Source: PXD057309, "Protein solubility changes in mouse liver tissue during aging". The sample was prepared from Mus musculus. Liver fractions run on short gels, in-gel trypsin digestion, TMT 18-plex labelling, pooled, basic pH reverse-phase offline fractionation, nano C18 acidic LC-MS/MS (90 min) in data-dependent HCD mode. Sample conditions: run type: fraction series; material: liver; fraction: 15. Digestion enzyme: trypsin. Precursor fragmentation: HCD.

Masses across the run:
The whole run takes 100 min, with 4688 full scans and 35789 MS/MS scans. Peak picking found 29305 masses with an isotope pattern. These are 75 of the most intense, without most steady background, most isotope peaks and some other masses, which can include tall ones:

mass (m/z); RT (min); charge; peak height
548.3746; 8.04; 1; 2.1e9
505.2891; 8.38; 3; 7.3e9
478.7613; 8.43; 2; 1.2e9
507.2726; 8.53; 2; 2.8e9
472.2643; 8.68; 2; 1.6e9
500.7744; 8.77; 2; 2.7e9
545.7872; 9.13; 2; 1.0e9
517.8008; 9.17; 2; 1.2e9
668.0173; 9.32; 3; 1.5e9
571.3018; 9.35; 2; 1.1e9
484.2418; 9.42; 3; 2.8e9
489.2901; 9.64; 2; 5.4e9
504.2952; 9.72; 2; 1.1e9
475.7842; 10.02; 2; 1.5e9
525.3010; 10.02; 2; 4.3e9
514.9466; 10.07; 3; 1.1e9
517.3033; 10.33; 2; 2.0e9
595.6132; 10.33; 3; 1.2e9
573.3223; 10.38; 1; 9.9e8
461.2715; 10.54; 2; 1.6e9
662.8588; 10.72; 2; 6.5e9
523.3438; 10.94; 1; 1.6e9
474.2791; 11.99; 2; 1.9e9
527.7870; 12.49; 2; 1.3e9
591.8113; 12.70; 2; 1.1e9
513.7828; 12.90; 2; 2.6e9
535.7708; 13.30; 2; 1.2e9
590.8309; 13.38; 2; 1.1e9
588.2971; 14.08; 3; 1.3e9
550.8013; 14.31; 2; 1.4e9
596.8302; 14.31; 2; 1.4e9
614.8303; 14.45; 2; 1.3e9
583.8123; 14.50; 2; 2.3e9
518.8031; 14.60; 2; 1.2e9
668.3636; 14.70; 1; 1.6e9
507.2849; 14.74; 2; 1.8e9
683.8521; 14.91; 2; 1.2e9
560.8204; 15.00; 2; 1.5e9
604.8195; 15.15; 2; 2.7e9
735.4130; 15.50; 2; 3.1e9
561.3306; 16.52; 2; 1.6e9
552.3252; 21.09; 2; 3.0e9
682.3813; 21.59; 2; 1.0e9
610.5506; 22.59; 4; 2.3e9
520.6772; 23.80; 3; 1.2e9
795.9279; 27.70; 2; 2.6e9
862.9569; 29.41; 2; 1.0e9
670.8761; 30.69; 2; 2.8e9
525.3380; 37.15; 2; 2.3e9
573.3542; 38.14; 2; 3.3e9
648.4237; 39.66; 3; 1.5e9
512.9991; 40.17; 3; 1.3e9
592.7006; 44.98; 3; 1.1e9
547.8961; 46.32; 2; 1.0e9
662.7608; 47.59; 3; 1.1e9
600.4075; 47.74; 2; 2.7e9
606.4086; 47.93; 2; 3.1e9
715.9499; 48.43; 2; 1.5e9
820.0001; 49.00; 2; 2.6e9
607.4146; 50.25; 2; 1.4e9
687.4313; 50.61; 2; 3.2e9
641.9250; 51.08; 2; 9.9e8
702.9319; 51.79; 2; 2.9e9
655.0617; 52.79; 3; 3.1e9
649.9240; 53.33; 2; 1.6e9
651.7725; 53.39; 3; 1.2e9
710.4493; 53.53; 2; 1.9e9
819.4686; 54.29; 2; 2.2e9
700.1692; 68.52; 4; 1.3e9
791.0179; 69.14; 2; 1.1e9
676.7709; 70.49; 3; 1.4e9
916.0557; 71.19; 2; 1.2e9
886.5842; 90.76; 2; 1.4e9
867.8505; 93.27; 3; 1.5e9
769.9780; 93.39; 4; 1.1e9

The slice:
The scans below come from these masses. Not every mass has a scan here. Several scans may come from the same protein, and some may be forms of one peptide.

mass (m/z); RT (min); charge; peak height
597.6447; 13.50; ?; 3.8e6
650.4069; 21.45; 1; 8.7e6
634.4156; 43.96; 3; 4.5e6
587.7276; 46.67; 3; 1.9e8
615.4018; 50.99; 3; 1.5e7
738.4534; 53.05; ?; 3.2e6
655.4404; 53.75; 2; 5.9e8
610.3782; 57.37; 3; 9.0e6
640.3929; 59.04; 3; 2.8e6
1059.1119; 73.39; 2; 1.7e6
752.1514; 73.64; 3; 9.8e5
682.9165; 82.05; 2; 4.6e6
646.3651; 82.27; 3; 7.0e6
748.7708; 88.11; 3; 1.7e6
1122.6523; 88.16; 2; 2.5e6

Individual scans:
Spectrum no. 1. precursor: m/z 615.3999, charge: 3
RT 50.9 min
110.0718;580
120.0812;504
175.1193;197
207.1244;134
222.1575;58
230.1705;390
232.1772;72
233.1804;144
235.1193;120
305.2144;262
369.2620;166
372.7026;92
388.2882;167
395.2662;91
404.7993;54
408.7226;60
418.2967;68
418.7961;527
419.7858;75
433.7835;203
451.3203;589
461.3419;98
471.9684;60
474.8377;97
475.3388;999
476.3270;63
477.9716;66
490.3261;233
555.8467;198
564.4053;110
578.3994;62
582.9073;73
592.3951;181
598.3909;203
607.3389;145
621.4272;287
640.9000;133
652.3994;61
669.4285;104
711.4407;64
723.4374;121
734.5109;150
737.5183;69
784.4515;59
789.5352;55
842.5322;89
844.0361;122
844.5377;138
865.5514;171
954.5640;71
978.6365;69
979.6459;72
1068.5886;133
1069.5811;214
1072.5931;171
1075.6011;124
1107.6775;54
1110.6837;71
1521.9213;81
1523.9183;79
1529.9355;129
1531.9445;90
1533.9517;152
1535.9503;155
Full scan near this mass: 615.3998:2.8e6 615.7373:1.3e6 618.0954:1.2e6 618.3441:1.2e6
Fragment matches: 451.3203 (y1), 564.4053 (y2), 621.4272 (y3), 734.5109 (y4), 865.5514 (y5), 978.6365 (y6), 1107.6775 (y7), 737.5183 (b1), 369.2620 (b1^2), 433.7835 (b2^2), 979.6459 (b3), 490.3261 (b3^2), 1110.6837 (b4), 555.8467 (b4^2), 640.9000 (b6^2), 305.2144 (whole tag)
Match: (tmtpro)-K(tmtpro)EIMLGLK(tmtpro)
Reliability: 0.99
Source protein: Glutamine--fructose-6-phosphate aminotransferase [isomerizing] 1 (Gfpt1, P47856)

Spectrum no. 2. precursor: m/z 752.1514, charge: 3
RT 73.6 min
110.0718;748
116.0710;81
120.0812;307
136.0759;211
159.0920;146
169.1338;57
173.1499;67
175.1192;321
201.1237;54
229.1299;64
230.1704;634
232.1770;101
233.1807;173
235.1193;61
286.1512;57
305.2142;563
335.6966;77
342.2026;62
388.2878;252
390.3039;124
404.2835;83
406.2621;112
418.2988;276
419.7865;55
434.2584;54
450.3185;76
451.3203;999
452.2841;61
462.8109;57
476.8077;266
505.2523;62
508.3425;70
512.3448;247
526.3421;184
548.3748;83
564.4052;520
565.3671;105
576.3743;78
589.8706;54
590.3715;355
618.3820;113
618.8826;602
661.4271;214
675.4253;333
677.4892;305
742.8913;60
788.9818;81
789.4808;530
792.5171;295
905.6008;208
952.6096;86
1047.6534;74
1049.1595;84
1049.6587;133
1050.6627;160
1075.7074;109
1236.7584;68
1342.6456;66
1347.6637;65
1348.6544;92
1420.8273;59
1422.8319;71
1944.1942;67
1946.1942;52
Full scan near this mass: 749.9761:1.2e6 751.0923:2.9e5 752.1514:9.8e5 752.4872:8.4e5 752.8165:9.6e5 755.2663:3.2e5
Fragment matches: 451.3203 (y1), 564.4052 (y2), 677.4892 (y3), 792.5171 (y4), 905.6008 (y5), 1075.7074 (y7), 406.2621 (b1), 419.7865 (b2^2), 952.6096 (b3), 476.8077 (b3^2), 526.3421 (b4^2), 590.3715 (b5^2), 1236.7584 (b6), 618.8826 (b6^2), 675.4253 (b7^2), 789.4808 (b9^2), 342.2026 (int(IID)), 305.2142 (whole tag)
Match: (tmtpro)-TK(tmtpro)NVQGIIDILK(tmtpro)
Reliability: 0.99
Source protein: Leucine-rich PPR motif-containing protein, mitochondrial (Lrpprc, Q6PB66)

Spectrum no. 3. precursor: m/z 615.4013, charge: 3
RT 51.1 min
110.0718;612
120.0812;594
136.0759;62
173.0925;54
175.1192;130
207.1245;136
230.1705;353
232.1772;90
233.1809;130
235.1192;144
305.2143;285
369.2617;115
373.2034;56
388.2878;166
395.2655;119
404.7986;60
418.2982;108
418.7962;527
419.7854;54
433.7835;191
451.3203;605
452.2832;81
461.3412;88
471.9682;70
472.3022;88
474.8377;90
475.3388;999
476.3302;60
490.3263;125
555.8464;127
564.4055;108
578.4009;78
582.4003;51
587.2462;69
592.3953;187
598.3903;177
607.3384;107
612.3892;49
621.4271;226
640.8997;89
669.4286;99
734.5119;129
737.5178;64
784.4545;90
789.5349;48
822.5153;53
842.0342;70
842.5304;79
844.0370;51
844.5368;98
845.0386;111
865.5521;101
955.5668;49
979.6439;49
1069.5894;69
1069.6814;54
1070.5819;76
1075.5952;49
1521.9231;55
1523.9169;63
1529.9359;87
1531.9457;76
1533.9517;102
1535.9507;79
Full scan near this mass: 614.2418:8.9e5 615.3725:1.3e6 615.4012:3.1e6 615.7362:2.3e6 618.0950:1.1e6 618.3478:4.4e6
Same precursor as scan 1 and at about the same time. The peaks in common include scan 1's b3^2, b4^2, b6^2, y1, y2, y3, y4 and y5.
Fragment matches: 451.3203 (y1), 564.4055 (y2), 621.4271 (y3), 734.5119 (y4), 865.5521 (y5), 737.5178 (b1), 369.2617 (b1^2), 433.7835 (b2^2), 979.6439 (b3), 490.3263 (b3^2), 555.8464 (b4^2), 612.3892 (b5^2), 640.8997 (b6^2), 305.2143 (whole tag)
Match: (tmtpro)-K(tmtpro)EIMLGLK(tmtpro)
Reliability: 0.99
Source protein: Glutamine--fructose-6-phosphate aminotransferase [isomerizing] 1 (Gfpt1, P47856)

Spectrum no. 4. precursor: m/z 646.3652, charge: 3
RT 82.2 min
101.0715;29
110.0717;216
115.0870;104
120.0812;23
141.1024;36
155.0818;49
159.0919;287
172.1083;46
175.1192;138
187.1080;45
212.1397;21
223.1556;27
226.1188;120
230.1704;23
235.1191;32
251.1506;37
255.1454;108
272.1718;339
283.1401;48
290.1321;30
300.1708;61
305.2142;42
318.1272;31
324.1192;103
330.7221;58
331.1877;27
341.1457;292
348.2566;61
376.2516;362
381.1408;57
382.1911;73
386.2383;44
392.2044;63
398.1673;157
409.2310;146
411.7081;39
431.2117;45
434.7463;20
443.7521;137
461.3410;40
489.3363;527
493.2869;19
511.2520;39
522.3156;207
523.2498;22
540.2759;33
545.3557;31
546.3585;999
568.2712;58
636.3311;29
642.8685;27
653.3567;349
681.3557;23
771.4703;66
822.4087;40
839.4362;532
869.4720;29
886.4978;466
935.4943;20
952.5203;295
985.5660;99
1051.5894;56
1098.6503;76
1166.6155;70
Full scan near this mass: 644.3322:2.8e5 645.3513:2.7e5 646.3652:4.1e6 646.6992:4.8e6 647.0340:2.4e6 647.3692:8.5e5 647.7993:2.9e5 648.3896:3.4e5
Fragment matches: 175.1192 (y1), 272.1718 (y2), 409.2310 (y3), 522.3156 (y4), 653.3567 (y5), 839.4362 (y6), 952.5203 (y7), 1051.5894 (y8), 1166.6155 (y9), 376.2516 (b1), 489.3363 (b2), 546.3585 (b3), 771.4703 (b5), 886.4978 (b6), 985.5660 (b7), 1098.6503 (b8), 255.1454 (y2-NH3), 392.2044 (y3-NH3), 636.3311 (y5-NH3), 822.4087 (y6-NH3), 411.7081 (y6-NH3^2), 935.4943 (y7-NH3), 869.4720 (b6-NH3), 348.2566 (a1), 461.3410 (a2), 155.0818 (int(GP)), 223.1556 (int(LH-CO)), 226.1188 (int(PQ)), 235.1191 (int(HP)), 251.1506 (int(LH)), 283.1401 (int(GPQ)), 290.1321 (int(WM-CO)), 300.1708 (int(LW)), 318.1272 (int(WM)), 341.1457 (int(PQD)), 382.1911 (int(MLH)), 398.1673 (int(GPQD)), 431.2117 (int(LWM)), 568.2712 (int(WMLH)), 101.0715 (imm(Q)), 110.0717 (imm(H)), 159.0919 (imm(W)), 305.2142 (whole tag)
Match: (tmtpro)-ALGPQDVLWMLHPR
Reliability: 0.99
Source protein: L-fucose kinase (Fcsk, Q7TMC8)

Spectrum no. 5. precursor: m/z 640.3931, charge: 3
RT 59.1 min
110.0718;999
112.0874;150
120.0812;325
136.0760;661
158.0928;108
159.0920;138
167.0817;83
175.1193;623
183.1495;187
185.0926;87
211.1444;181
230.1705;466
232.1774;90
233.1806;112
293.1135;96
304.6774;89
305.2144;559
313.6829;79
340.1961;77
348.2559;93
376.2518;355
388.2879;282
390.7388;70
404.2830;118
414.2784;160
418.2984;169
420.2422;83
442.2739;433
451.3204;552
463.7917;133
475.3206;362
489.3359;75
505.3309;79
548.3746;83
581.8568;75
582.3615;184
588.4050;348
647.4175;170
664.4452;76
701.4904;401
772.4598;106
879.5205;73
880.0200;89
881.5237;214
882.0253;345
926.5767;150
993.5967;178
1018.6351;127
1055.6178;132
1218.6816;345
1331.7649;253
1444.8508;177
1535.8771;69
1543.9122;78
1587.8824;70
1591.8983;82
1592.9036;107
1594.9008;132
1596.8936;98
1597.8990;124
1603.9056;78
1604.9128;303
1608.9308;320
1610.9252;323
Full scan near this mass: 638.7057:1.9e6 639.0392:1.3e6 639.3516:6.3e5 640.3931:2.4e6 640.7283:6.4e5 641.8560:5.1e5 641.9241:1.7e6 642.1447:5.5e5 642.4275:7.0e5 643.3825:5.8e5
Fragment matches: 175.1193 (y1), 664.4452 (y3), 926.5767 (y5), 463.7917 (y5^2), 1055.6178 (y6), 1218.6816 (y7), 1331.7649 (y8), 1444.8508 (y9), 1543.9122 (y10), 772.4598 (y10^2), 376.2518 (b1), 475.3206 (b2), 588.4050 (b3), 701.4904 (b4), 993.5967 (b6), 158.0928 (y1-NH3), 647.4175 (y3-NH3), 348.2559 (a1), 112.0874 (imm(R-NH3)), 136.0760 (imm(Y)), 305.2144 (whole tag)
Match: (tmtpro)-AVLLYEYVGK(tmtpro)R
Reliability: 0.99
Source protein: Protein NATD1 (Natd1, Q9DBW3)

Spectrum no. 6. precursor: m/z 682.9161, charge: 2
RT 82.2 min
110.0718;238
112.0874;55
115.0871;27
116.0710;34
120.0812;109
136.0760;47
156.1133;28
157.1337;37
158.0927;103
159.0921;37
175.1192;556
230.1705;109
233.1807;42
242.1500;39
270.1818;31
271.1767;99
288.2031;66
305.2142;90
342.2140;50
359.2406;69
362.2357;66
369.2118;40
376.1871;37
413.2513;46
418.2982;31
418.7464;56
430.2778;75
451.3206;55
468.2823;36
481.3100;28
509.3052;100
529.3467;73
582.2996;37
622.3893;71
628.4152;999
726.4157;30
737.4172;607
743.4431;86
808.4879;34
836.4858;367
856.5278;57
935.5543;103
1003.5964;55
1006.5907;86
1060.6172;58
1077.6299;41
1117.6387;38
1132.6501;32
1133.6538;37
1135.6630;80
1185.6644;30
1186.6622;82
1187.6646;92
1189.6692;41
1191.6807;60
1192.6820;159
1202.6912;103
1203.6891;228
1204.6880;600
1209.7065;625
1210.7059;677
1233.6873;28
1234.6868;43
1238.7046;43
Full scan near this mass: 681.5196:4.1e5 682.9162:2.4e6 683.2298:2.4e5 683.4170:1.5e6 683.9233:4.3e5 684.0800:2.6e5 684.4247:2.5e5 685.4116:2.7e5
Fragment matches: 175.1192 (y1), 288.2031 (y2), 359.2406 (y3), 430.2778 (y4), 529.3467 (y5), 628.4152 (y6), 743.4431 (y7), 856.5278 (y8), 1003.5964 (y9), 362.2357 (b1), 509.3052 (b2), 622.3893 (b3), 737.4172 (b4), 836.4858 (b5), 935.5543 (b6), 1006.5907 (b7), 1077.6299 (b8), 158.0927 (y1-NH3), 271.1767 (y2-NH3), 342.2140 (y3-NH3), 413.2513 (y4-NH3), 726.4157 (y7-NH3), 481.3100 (a2), 808.4879 (a5), 242.1500 (int(VAA)), 270.1818 (int(VVA)), 376.1871 (int(FLD)), 112.0874 (imm(R-NH3)), 120.0812 (imm(F)), 305.2142 (whole tag)
Match: (tmtpro)-GFLDVVAALR
Reliability: 0.99
Source protein: Carboxylesterase 3A (Ces3a, Q63880) (or a close relative)

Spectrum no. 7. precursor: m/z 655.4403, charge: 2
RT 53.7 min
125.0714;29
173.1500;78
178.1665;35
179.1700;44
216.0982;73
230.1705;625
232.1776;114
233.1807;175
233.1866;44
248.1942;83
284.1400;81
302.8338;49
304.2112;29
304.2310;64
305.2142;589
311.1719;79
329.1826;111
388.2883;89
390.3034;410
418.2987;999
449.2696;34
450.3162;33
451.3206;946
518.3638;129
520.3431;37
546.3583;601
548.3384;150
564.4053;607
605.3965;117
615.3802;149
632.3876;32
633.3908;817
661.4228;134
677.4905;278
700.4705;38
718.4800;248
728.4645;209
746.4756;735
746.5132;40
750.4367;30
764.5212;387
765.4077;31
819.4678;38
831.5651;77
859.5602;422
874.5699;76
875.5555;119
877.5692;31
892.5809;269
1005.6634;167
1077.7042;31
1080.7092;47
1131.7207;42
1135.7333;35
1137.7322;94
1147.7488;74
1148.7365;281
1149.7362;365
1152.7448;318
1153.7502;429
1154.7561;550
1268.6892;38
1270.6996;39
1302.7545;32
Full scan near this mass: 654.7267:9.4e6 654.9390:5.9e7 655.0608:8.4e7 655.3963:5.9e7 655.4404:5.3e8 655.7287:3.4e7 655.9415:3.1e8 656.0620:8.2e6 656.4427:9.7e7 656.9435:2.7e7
Fragment matches: 451.3206 (y1), 564.4053 (y2), 677.4905 (y3), 764.5212 (y4), 892.5809 (y6), 418.2987 (b1), 546.3583 (b3), 633.3908 (b4), 746.4756 (b5), 859.5602 (b6), 746.5132 (y4-H2O), 874.5699 (y6-H2O), 875.5555 (y6-NH3), 615.3802 (b4-H2O), 728.4645 (b5-H2O), 390.3034 (a1), 518.3638 (a3), 605.3965 (a4), 718.4800 (a5), 831.5651 (a6), 216.0982 (int(AGS)), 329.1826 (int(AGSI)), 305.2142 (whole tag)
Match: (tmtpro)-IAGSIIK(tmtpro)
Reliability: 0.95
Source protein: Fibrous sheath-interacting protein 2 (Fsip2, A2ARZ3)
Probably co-isolated: (tmtpro)-SGVLPWLRPDSK(tmtpro) (3+), giving 449.2696 (b2), 548.3384 (b3), 661.4228 (b4), 750.4367 (y4), 1302.7545 (y8)

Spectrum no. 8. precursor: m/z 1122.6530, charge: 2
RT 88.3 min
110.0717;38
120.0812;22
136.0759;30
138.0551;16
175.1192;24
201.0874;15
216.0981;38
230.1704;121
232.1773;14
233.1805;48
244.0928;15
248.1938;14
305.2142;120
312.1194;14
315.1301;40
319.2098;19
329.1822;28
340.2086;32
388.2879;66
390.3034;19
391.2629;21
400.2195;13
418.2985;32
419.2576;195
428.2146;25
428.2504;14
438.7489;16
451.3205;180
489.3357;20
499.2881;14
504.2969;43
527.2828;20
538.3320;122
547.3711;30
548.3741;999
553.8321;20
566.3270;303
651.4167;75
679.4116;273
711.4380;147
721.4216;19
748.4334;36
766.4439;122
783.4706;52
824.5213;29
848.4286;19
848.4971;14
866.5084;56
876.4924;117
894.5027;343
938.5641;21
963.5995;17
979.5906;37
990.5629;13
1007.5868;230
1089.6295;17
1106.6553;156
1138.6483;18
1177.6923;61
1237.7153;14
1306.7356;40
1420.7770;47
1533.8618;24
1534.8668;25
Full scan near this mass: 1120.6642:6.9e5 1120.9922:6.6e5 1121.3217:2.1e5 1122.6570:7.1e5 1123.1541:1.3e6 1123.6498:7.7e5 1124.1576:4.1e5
Fragment matches: 451.3205 (y1), 548.3741 (y2), 711.4380 (y3), 824.5213 (y4), 938.5641 (y5), 1138.6483 (y7), 1237.7153 (y8), 419.2576 (b1), 566.3270 (b2), 679.4116 (b3), 766.4439 (b4), 894.5027 (b5), 1007.5868 (b6), 1106.6553 (b7), 1177.6923 (b8), 1306.7356 (b9), 1420.7770 (b10), 1533.8618 (b11), 748.4334 (b4-H2O), 876.4924 (b5-H2O), 990.5629 (b6-NH3), 1089.6295 (b7-NH3), 391.2629 (a1), 538.3320 (a2), 651.4167 (a3), 866.5084 (a5), 979.5906 (a6), 201.0874 (int(AE)), 216.0981 (int(SQ)), 244.0928 (int(EN)), 315.1301 (int(AEN)), 329.1822 (int(ISQ)), 428.2146 (int(AENL)), 428.2504 (int(SQIV)), 120.0812 (imm(F)), 136.0759 (imm(Y)), 305.2142 (whole tag), 1534.8668 (b11 13C)
Match: (tmtpro)-NFISQIVAENLYPK(tmtpro)
Reliability: 0.99
Source protein: Torsin-1B (Tor1b, Q9ER41)

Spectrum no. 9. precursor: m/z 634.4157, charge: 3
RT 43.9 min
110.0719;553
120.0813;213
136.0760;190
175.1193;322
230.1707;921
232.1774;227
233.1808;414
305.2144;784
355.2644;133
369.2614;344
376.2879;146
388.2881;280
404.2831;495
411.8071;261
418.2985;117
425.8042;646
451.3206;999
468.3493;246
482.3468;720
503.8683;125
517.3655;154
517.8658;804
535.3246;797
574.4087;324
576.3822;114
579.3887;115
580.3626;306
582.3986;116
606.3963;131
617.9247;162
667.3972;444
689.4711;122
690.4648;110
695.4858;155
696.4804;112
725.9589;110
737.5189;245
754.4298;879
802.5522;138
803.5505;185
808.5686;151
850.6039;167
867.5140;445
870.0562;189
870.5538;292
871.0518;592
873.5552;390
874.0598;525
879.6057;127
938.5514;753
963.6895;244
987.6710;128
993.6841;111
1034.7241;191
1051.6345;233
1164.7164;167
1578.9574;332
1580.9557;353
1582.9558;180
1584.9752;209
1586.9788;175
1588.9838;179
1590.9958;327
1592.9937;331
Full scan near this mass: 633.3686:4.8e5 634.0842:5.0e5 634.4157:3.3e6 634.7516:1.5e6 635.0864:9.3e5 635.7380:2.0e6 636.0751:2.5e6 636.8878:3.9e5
Fragment matches: 451.3206 (y1), 580.3626 (y2), 667.3972 (y3), 754.4298 (y4), 867.5140 (y5), 938.5514 (y6), 1051.6345 (y7), 1164.7164 (y8), 737.5189 (b1), 369.2614 (b1^2), 850.6039 (b2), 425.8042 (b2^2), 963.6895 (b3), 482.3468 (b3^2), 1034.7241 (b4), 517.8658 (b4^2), 574.4087 (b5^2), 617.9247 (b6^2), 725.9589 (b8^2), 305.2144 (whole tag)
Match: (tmtpro)-K(tmtpro)LIALSSEK(tmtpro)
Reliability: 0.99
Source protein: Beta-1,3-galactosyl-O-glycosyl-glycoprotein beta-1,6-N-acetylglucosaminyltransferase 4 (Gcnt4, E9Q649)

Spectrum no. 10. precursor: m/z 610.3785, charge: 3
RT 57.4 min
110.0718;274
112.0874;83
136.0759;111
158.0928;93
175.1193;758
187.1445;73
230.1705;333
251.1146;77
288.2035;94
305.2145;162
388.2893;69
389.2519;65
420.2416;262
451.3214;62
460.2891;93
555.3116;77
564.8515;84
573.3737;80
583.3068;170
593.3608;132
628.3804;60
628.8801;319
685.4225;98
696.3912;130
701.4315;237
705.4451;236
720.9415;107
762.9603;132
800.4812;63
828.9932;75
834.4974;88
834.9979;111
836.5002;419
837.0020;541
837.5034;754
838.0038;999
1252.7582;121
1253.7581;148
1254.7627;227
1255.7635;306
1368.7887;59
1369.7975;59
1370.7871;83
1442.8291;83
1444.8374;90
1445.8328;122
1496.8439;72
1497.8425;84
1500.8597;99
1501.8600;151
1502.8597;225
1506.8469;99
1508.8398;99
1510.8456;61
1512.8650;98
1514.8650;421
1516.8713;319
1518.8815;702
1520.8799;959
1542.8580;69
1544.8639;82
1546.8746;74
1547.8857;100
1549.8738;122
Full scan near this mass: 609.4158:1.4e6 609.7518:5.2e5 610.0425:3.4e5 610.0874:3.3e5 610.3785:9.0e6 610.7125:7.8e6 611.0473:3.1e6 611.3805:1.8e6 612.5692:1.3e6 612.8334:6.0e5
Fragment matches: 175.1193 (y1), 288.2035 (y2), 389.2519 (y3), 460.2891 (y4), 573.3737 (y5), 701.4315 (y7), 705.4451 (y10^2), 420.2416 (b1), 583.3068 (b2), 696.3912 (b3), 564.8515 (b4^2), 593.3608 (b5^2), 628.8801 (b6^2), 685.4225 (b7^2), 720.9415 (b8^2), 158.0928 (y1-NH3), 555.3116 (a2), 112.0874 (imm(R-NH3)), 136.0759 (imm(Y)), 305.2145 (whole tag)
Match: (tmtpro)-DYLK(tmtpro)GALATLR
Reliability: 0.99
Source protein: Leucine-rich PPR motif-containing protein, mitochondrial (Lrpprc, Q6PB66)

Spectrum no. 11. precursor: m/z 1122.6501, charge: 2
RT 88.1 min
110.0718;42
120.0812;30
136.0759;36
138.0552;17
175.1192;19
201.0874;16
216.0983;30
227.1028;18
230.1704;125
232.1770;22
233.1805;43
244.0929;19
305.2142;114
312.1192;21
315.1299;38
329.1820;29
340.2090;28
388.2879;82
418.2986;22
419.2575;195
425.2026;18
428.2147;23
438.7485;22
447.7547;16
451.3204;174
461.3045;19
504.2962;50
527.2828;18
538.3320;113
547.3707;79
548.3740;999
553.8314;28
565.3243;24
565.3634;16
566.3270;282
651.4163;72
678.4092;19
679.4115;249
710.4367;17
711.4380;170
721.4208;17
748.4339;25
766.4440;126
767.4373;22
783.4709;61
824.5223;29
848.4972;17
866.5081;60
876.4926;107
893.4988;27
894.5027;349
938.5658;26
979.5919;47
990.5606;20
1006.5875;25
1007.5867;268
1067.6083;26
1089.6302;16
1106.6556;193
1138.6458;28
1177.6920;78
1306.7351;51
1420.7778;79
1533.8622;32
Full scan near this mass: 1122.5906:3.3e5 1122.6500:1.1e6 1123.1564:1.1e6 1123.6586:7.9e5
The same precursor as scan 8 and at about the same time. Shared peaks include that scan's b10, b11, y1, y2, y3, y4, y5 and y7.
Fragment matches: 451.3204 (y1), 548.3740 (y2), 711.4380 (y3), 824.5223 (y4), 938.5658 (y5), 1067.6083 (y6), 1138.6458 (y7), 419.2575 (b1), 566.3270 (b2), 679.4115 (b3), 766.4440 (b4), 894.5027 (b5), 1007.5867 (b6), 1106.6556 (b7), 1177.6920 (b8), 1306.7351 (b9), 1420.7778 (b10), 1533.8622 (b11), 748.4339 (b4-H2O), 876.4926 (b5-H2O), 990.5606 (b6-NH3), 1089.6302 (b7-NH3), 538.3320 (a2), 651.4163 (a3), 866.5081 (a5), 979.5919 (a6), 201.0874 (int(AE)), 216.0983 (int(SQ)), 244.0929 (int(EN)), 315.1299 (int(AEN)), 329.1820 (int(ISQ)), 428.2147 (int(AENL)), 120.0812 (imm(F)), 136.0759 (imm(Y)), 305.2142 (whole tag)
Match: (tmtpro)-NFISQIVAENLYPK(tmtpro)
Reliability: 0.99
Source protein: Torsin-1B (Tor1b, Q9ER41)

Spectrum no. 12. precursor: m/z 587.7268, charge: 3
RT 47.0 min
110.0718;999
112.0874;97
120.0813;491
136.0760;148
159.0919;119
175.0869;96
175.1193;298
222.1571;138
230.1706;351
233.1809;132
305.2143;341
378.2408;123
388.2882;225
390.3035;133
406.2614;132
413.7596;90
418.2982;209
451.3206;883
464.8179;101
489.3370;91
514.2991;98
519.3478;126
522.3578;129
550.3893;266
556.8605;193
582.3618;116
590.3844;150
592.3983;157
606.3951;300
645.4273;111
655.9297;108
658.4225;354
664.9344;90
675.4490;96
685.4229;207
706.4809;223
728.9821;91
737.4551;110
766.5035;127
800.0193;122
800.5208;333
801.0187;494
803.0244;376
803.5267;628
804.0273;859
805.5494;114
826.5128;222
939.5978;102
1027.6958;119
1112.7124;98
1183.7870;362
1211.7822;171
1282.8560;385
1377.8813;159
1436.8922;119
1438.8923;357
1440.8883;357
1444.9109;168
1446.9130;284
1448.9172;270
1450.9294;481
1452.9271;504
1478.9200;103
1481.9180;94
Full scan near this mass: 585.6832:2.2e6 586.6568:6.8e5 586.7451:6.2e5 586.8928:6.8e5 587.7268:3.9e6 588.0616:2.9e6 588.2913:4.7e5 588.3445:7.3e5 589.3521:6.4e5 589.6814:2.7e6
Fragment matches: 451.3206 (y1), 550.3893 (y2), 706.4809 (y4), 805.5494 (y5), 406.2614 (b1), 519.3478 (b2), 675.4490 (b3), 1112.7124 (b8), 556.8605 (b8^2), 1211.7822 (b9), 606.3951 (b9^2), 655.9297 (b10^2), 658.4225 (b3-NH3), 378.2408 (b4-NH3^2), 826.5128 (b5-NH3), 413.7596 (b5-NH3^2), 939.5978 (b6-NH3), 1183.7870 (a9), 112.0874 (imm(R-NH3)), 305.2143 (whole tag)
Match: (tmtpro)-TLRPALVGVVK(tmtpro)
Reliability: 0.99
Source protein: GrpE protein homolog (Grpel1, Q3UTB8)

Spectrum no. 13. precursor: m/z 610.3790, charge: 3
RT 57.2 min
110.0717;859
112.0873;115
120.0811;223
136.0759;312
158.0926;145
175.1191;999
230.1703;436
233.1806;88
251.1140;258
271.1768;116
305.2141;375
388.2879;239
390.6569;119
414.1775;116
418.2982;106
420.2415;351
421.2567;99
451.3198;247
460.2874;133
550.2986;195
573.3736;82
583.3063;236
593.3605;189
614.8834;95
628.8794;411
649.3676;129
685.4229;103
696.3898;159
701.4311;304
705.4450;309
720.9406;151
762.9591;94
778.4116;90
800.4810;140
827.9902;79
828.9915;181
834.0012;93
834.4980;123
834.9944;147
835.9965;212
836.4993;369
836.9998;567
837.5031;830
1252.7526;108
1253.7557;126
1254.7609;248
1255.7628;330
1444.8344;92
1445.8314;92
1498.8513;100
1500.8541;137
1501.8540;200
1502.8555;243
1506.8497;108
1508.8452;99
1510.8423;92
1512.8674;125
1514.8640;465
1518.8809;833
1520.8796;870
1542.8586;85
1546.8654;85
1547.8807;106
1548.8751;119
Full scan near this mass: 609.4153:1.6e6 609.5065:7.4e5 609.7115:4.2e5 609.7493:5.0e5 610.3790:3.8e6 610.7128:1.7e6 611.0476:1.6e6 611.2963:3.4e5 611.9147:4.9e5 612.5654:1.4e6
Same precursor as scan 10 and at about the same time. The peaks in common include scan 10's b6^2, b7^2, b8^2, y1, y4, y5, y7 and y10^2.
Fragment matches: 175.1191 (y1), 460.2874 (y4), 573.3736 (y5), 701.4311 (y7), 705.4450 (y10^2), 420.2415 (b1), 583.3063 (b2), 696.3898 (b3), 593.3605 (b5^2), 628.8794 (b6^2), 685.4229 (b7^2), 720.9406 (b8^2), 158.0926 (y1-NH3), 271.1768 (y2-NH3), 112.0873 (imm(R-NH3)), 136.0759 (imm(Y)), 305.2141 (whole tag)
Match: (tmtpro)-DYLK(tmtpro)GALATLR
Reliability: 0.99
Source protein: Leucine-rich PPR motif-containing protein, mitochondrial (Lrpprc, Q6PB66)

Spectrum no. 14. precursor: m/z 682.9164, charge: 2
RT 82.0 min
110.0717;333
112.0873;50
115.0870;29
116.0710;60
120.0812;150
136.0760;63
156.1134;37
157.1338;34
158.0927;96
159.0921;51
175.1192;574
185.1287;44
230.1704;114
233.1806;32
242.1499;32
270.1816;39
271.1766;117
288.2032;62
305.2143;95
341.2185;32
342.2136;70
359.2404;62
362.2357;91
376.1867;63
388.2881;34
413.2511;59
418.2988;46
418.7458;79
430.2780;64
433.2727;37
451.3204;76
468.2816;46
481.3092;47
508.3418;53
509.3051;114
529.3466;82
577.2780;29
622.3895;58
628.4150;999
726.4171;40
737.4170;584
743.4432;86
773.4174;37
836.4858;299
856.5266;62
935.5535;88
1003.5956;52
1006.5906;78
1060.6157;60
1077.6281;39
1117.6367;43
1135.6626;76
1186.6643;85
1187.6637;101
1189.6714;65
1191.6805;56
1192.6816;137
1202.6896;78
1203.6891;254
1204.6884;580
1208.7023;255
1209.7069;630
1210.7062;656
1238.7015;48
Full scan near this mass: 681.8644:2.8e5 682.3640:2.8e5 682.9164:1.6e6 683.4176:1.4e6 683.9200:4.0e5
Same precursor as scan 6 and at about the same time. The peaks in common include that scan's y2, y3, y4, y5, y6, y7, y8 and y9.
Fragment matches: 175.1192 (y1), 288.2032 (y2), 359.2404 (y3), 430.2780 (y4), 529.3466 (y5), 628.4150 (y6), 743.4432 (y7), 856.5266 (y8), 1003.5956 (y9), 362.2357 (b1), 509.3051 (b2), 622.3895 (b3), 737.4170 (b4), 836.4858 (b5), 935.5535 (b6), 1006.5906 (b7), 1077.6281 (b8), 158.0927 (y1-NH3), 271.1766 (y2-NH3), 342.2136 (y3-NH3), 413.2511 (y4-NH3), 726.4171 (y7-NH3), 481.3092 (a2), 157.1338 (int(AL-CO)), 185.1287 (int(AL)), 242.1499 (int(VAA)), 270.1816 (int(VVA)), 341.2185 (int(VVAA)), 376.1867 (int(FLD)), 112.0873 (imm(R-NH3)), 120.0812 (imm(F)), 305.2143 (whole tag)
Match: (tmtpro)-GFLDVVAALR
Reliability: 0.99
Source protein: Carboxylesterase 3A (Ces3a, Q63880) (or a close relative)

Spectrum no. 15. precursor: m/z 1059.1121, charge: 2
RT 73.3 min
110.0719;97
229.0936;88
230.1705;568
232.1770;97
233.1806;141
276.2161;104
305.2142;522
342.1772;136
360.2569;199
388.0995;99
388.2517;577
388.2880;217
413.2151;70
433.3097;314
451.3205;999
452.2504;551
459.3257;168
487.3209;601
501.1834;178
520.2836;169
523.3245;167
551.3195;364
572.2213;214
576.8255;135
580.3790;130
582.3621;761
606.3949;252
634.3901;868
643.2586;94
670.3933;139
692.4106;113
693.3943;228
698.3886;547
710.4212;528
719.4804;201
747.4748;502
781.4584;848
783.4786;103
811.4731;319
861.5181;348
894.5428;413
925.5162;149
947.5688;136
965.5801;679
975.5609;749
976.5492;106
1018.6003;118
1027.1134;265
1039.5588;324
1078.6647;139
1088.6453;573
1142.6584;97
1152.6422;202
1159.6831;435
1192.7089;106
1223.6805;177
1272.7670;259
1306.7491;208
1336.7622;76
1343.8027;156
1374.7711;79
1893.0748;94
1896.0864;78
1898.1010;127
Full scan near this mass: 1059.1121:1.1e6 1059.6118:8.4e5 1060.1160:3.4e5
Fragment matches: 451.3205 (y1), 582.3621 (y2), 710.4212 (y3), 781.4584 (y4), 894.5428 (y5), 965.5801 (y6), 1078.6647 (y7), 1192.7089 (y8), 1306.7491 (y9), 452.2504 (b1), 551.3195 (b2), 698.3886 (b3), 811.4731 (b4), 925.5162 (b5), 1039.5588 (b6), 1152.6422 (b7), 1223.6805 (b8), 1336.7622 (b9), 433.3097 (y1-H2O), 692.4106 (y3-H2O), 693.3943 (y3-NH3), 487.3209 (b2-CH4SO), 634.3901 (b3-CH4SO), 747.4748 (b4-CH4SO), 861.5181 (b5-CH4SO), 975.5609 (b6-CH4SO), 1088.6453 (b7-CH4SO), 1159.6831 (b8-CH4SO), 1272.7670 (b9-CH4SO), 1343.8027 (b10-CH4SO), 523.3245 (a2), 670.3933 (a3), 783.4786 (a4), 1027.1134 (precursor-CH4SO^2), 229.0936 (int(NN)), 342.1772 (int(INN)), 413.2151 (int(NNIA)), 305.2142 (whole tag)
Match: (tmtpro)-M(ox)VFINNIALAQMK(tmtpro)
Reliability: 0.99
Source protein: Leucine-rich PPR motif-containing protein, mitochondrial (Lrpprc, Q6PB66)

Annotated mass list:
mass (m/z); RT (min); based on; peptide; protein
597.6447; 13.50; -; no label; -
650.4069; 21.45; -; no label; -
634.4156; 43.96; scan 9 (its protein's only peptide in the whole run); (tmtpro)-K(tmtpro)LIALSSEK(tmtpro); Gcnt4 (rests on one peptide)
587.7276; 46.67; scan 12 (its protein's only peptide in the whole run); (tmtpro)-TLRPALVGVVK(tmtpro); Grpel1 (rests on one peptide)
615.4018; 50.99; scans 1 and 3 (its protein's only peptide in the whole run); (tmtpro)-K(tmtpro)EIMLGLK(tmtpro); Gfpt1 (rests on one peptide)
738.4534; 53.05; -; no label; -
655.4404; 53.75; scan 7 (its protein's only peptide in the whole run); (tmtpro)-IAGSIIK(tmtpro); Fsip2 (rests on one peptide)
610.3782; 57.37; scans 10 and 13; (tmtpro)-DYLK(tmtpro)GALATLR; Lrpprc
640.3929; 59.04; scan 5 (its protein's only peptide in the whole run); (tmtpro)-AVLLYEYVGK(tmtpro)R; Natd1 (rests on one peptide)
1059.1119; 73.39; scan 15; (tmtpro)-M(ox)VFINNIALAQMK(tmtpro); Lrpprc
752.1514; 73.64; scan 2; (tmtpro)-TK(tmtpro)NVQGIIDILK(tmtpro); Lrpprc
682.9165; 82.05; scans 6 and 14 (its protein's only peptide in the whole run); (tmtpro)-GFLDVVAALR; Ces3a (or a close relative) (rests on one peptide)
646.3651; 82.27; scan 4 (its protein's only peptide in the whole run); (tmtpro)-ALGPQDVLWMLHPR; Fcsk (rests on one peptide)
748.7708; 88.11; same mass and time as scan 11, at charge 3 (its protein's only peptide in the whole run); (tmtpro)-NFISQIVAENLYPK(tmtpro); Tor1b (rests on one peptide)
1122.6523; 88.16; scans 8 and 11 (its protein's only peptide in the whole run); (tmtpro)-NFISQIVAENLYPK(tmtpro); Tor1b (rests on one peptide)

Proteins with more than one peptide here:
- Scans 2, 10, 13 and 15: 3 peptides of Leucine-rich PPR motif-containing protein, mitochondrial (Lrpprc, Q6PB66). These scans cover residues 451-462, 1117-1127 and 1175-1187 of its 1392 residues.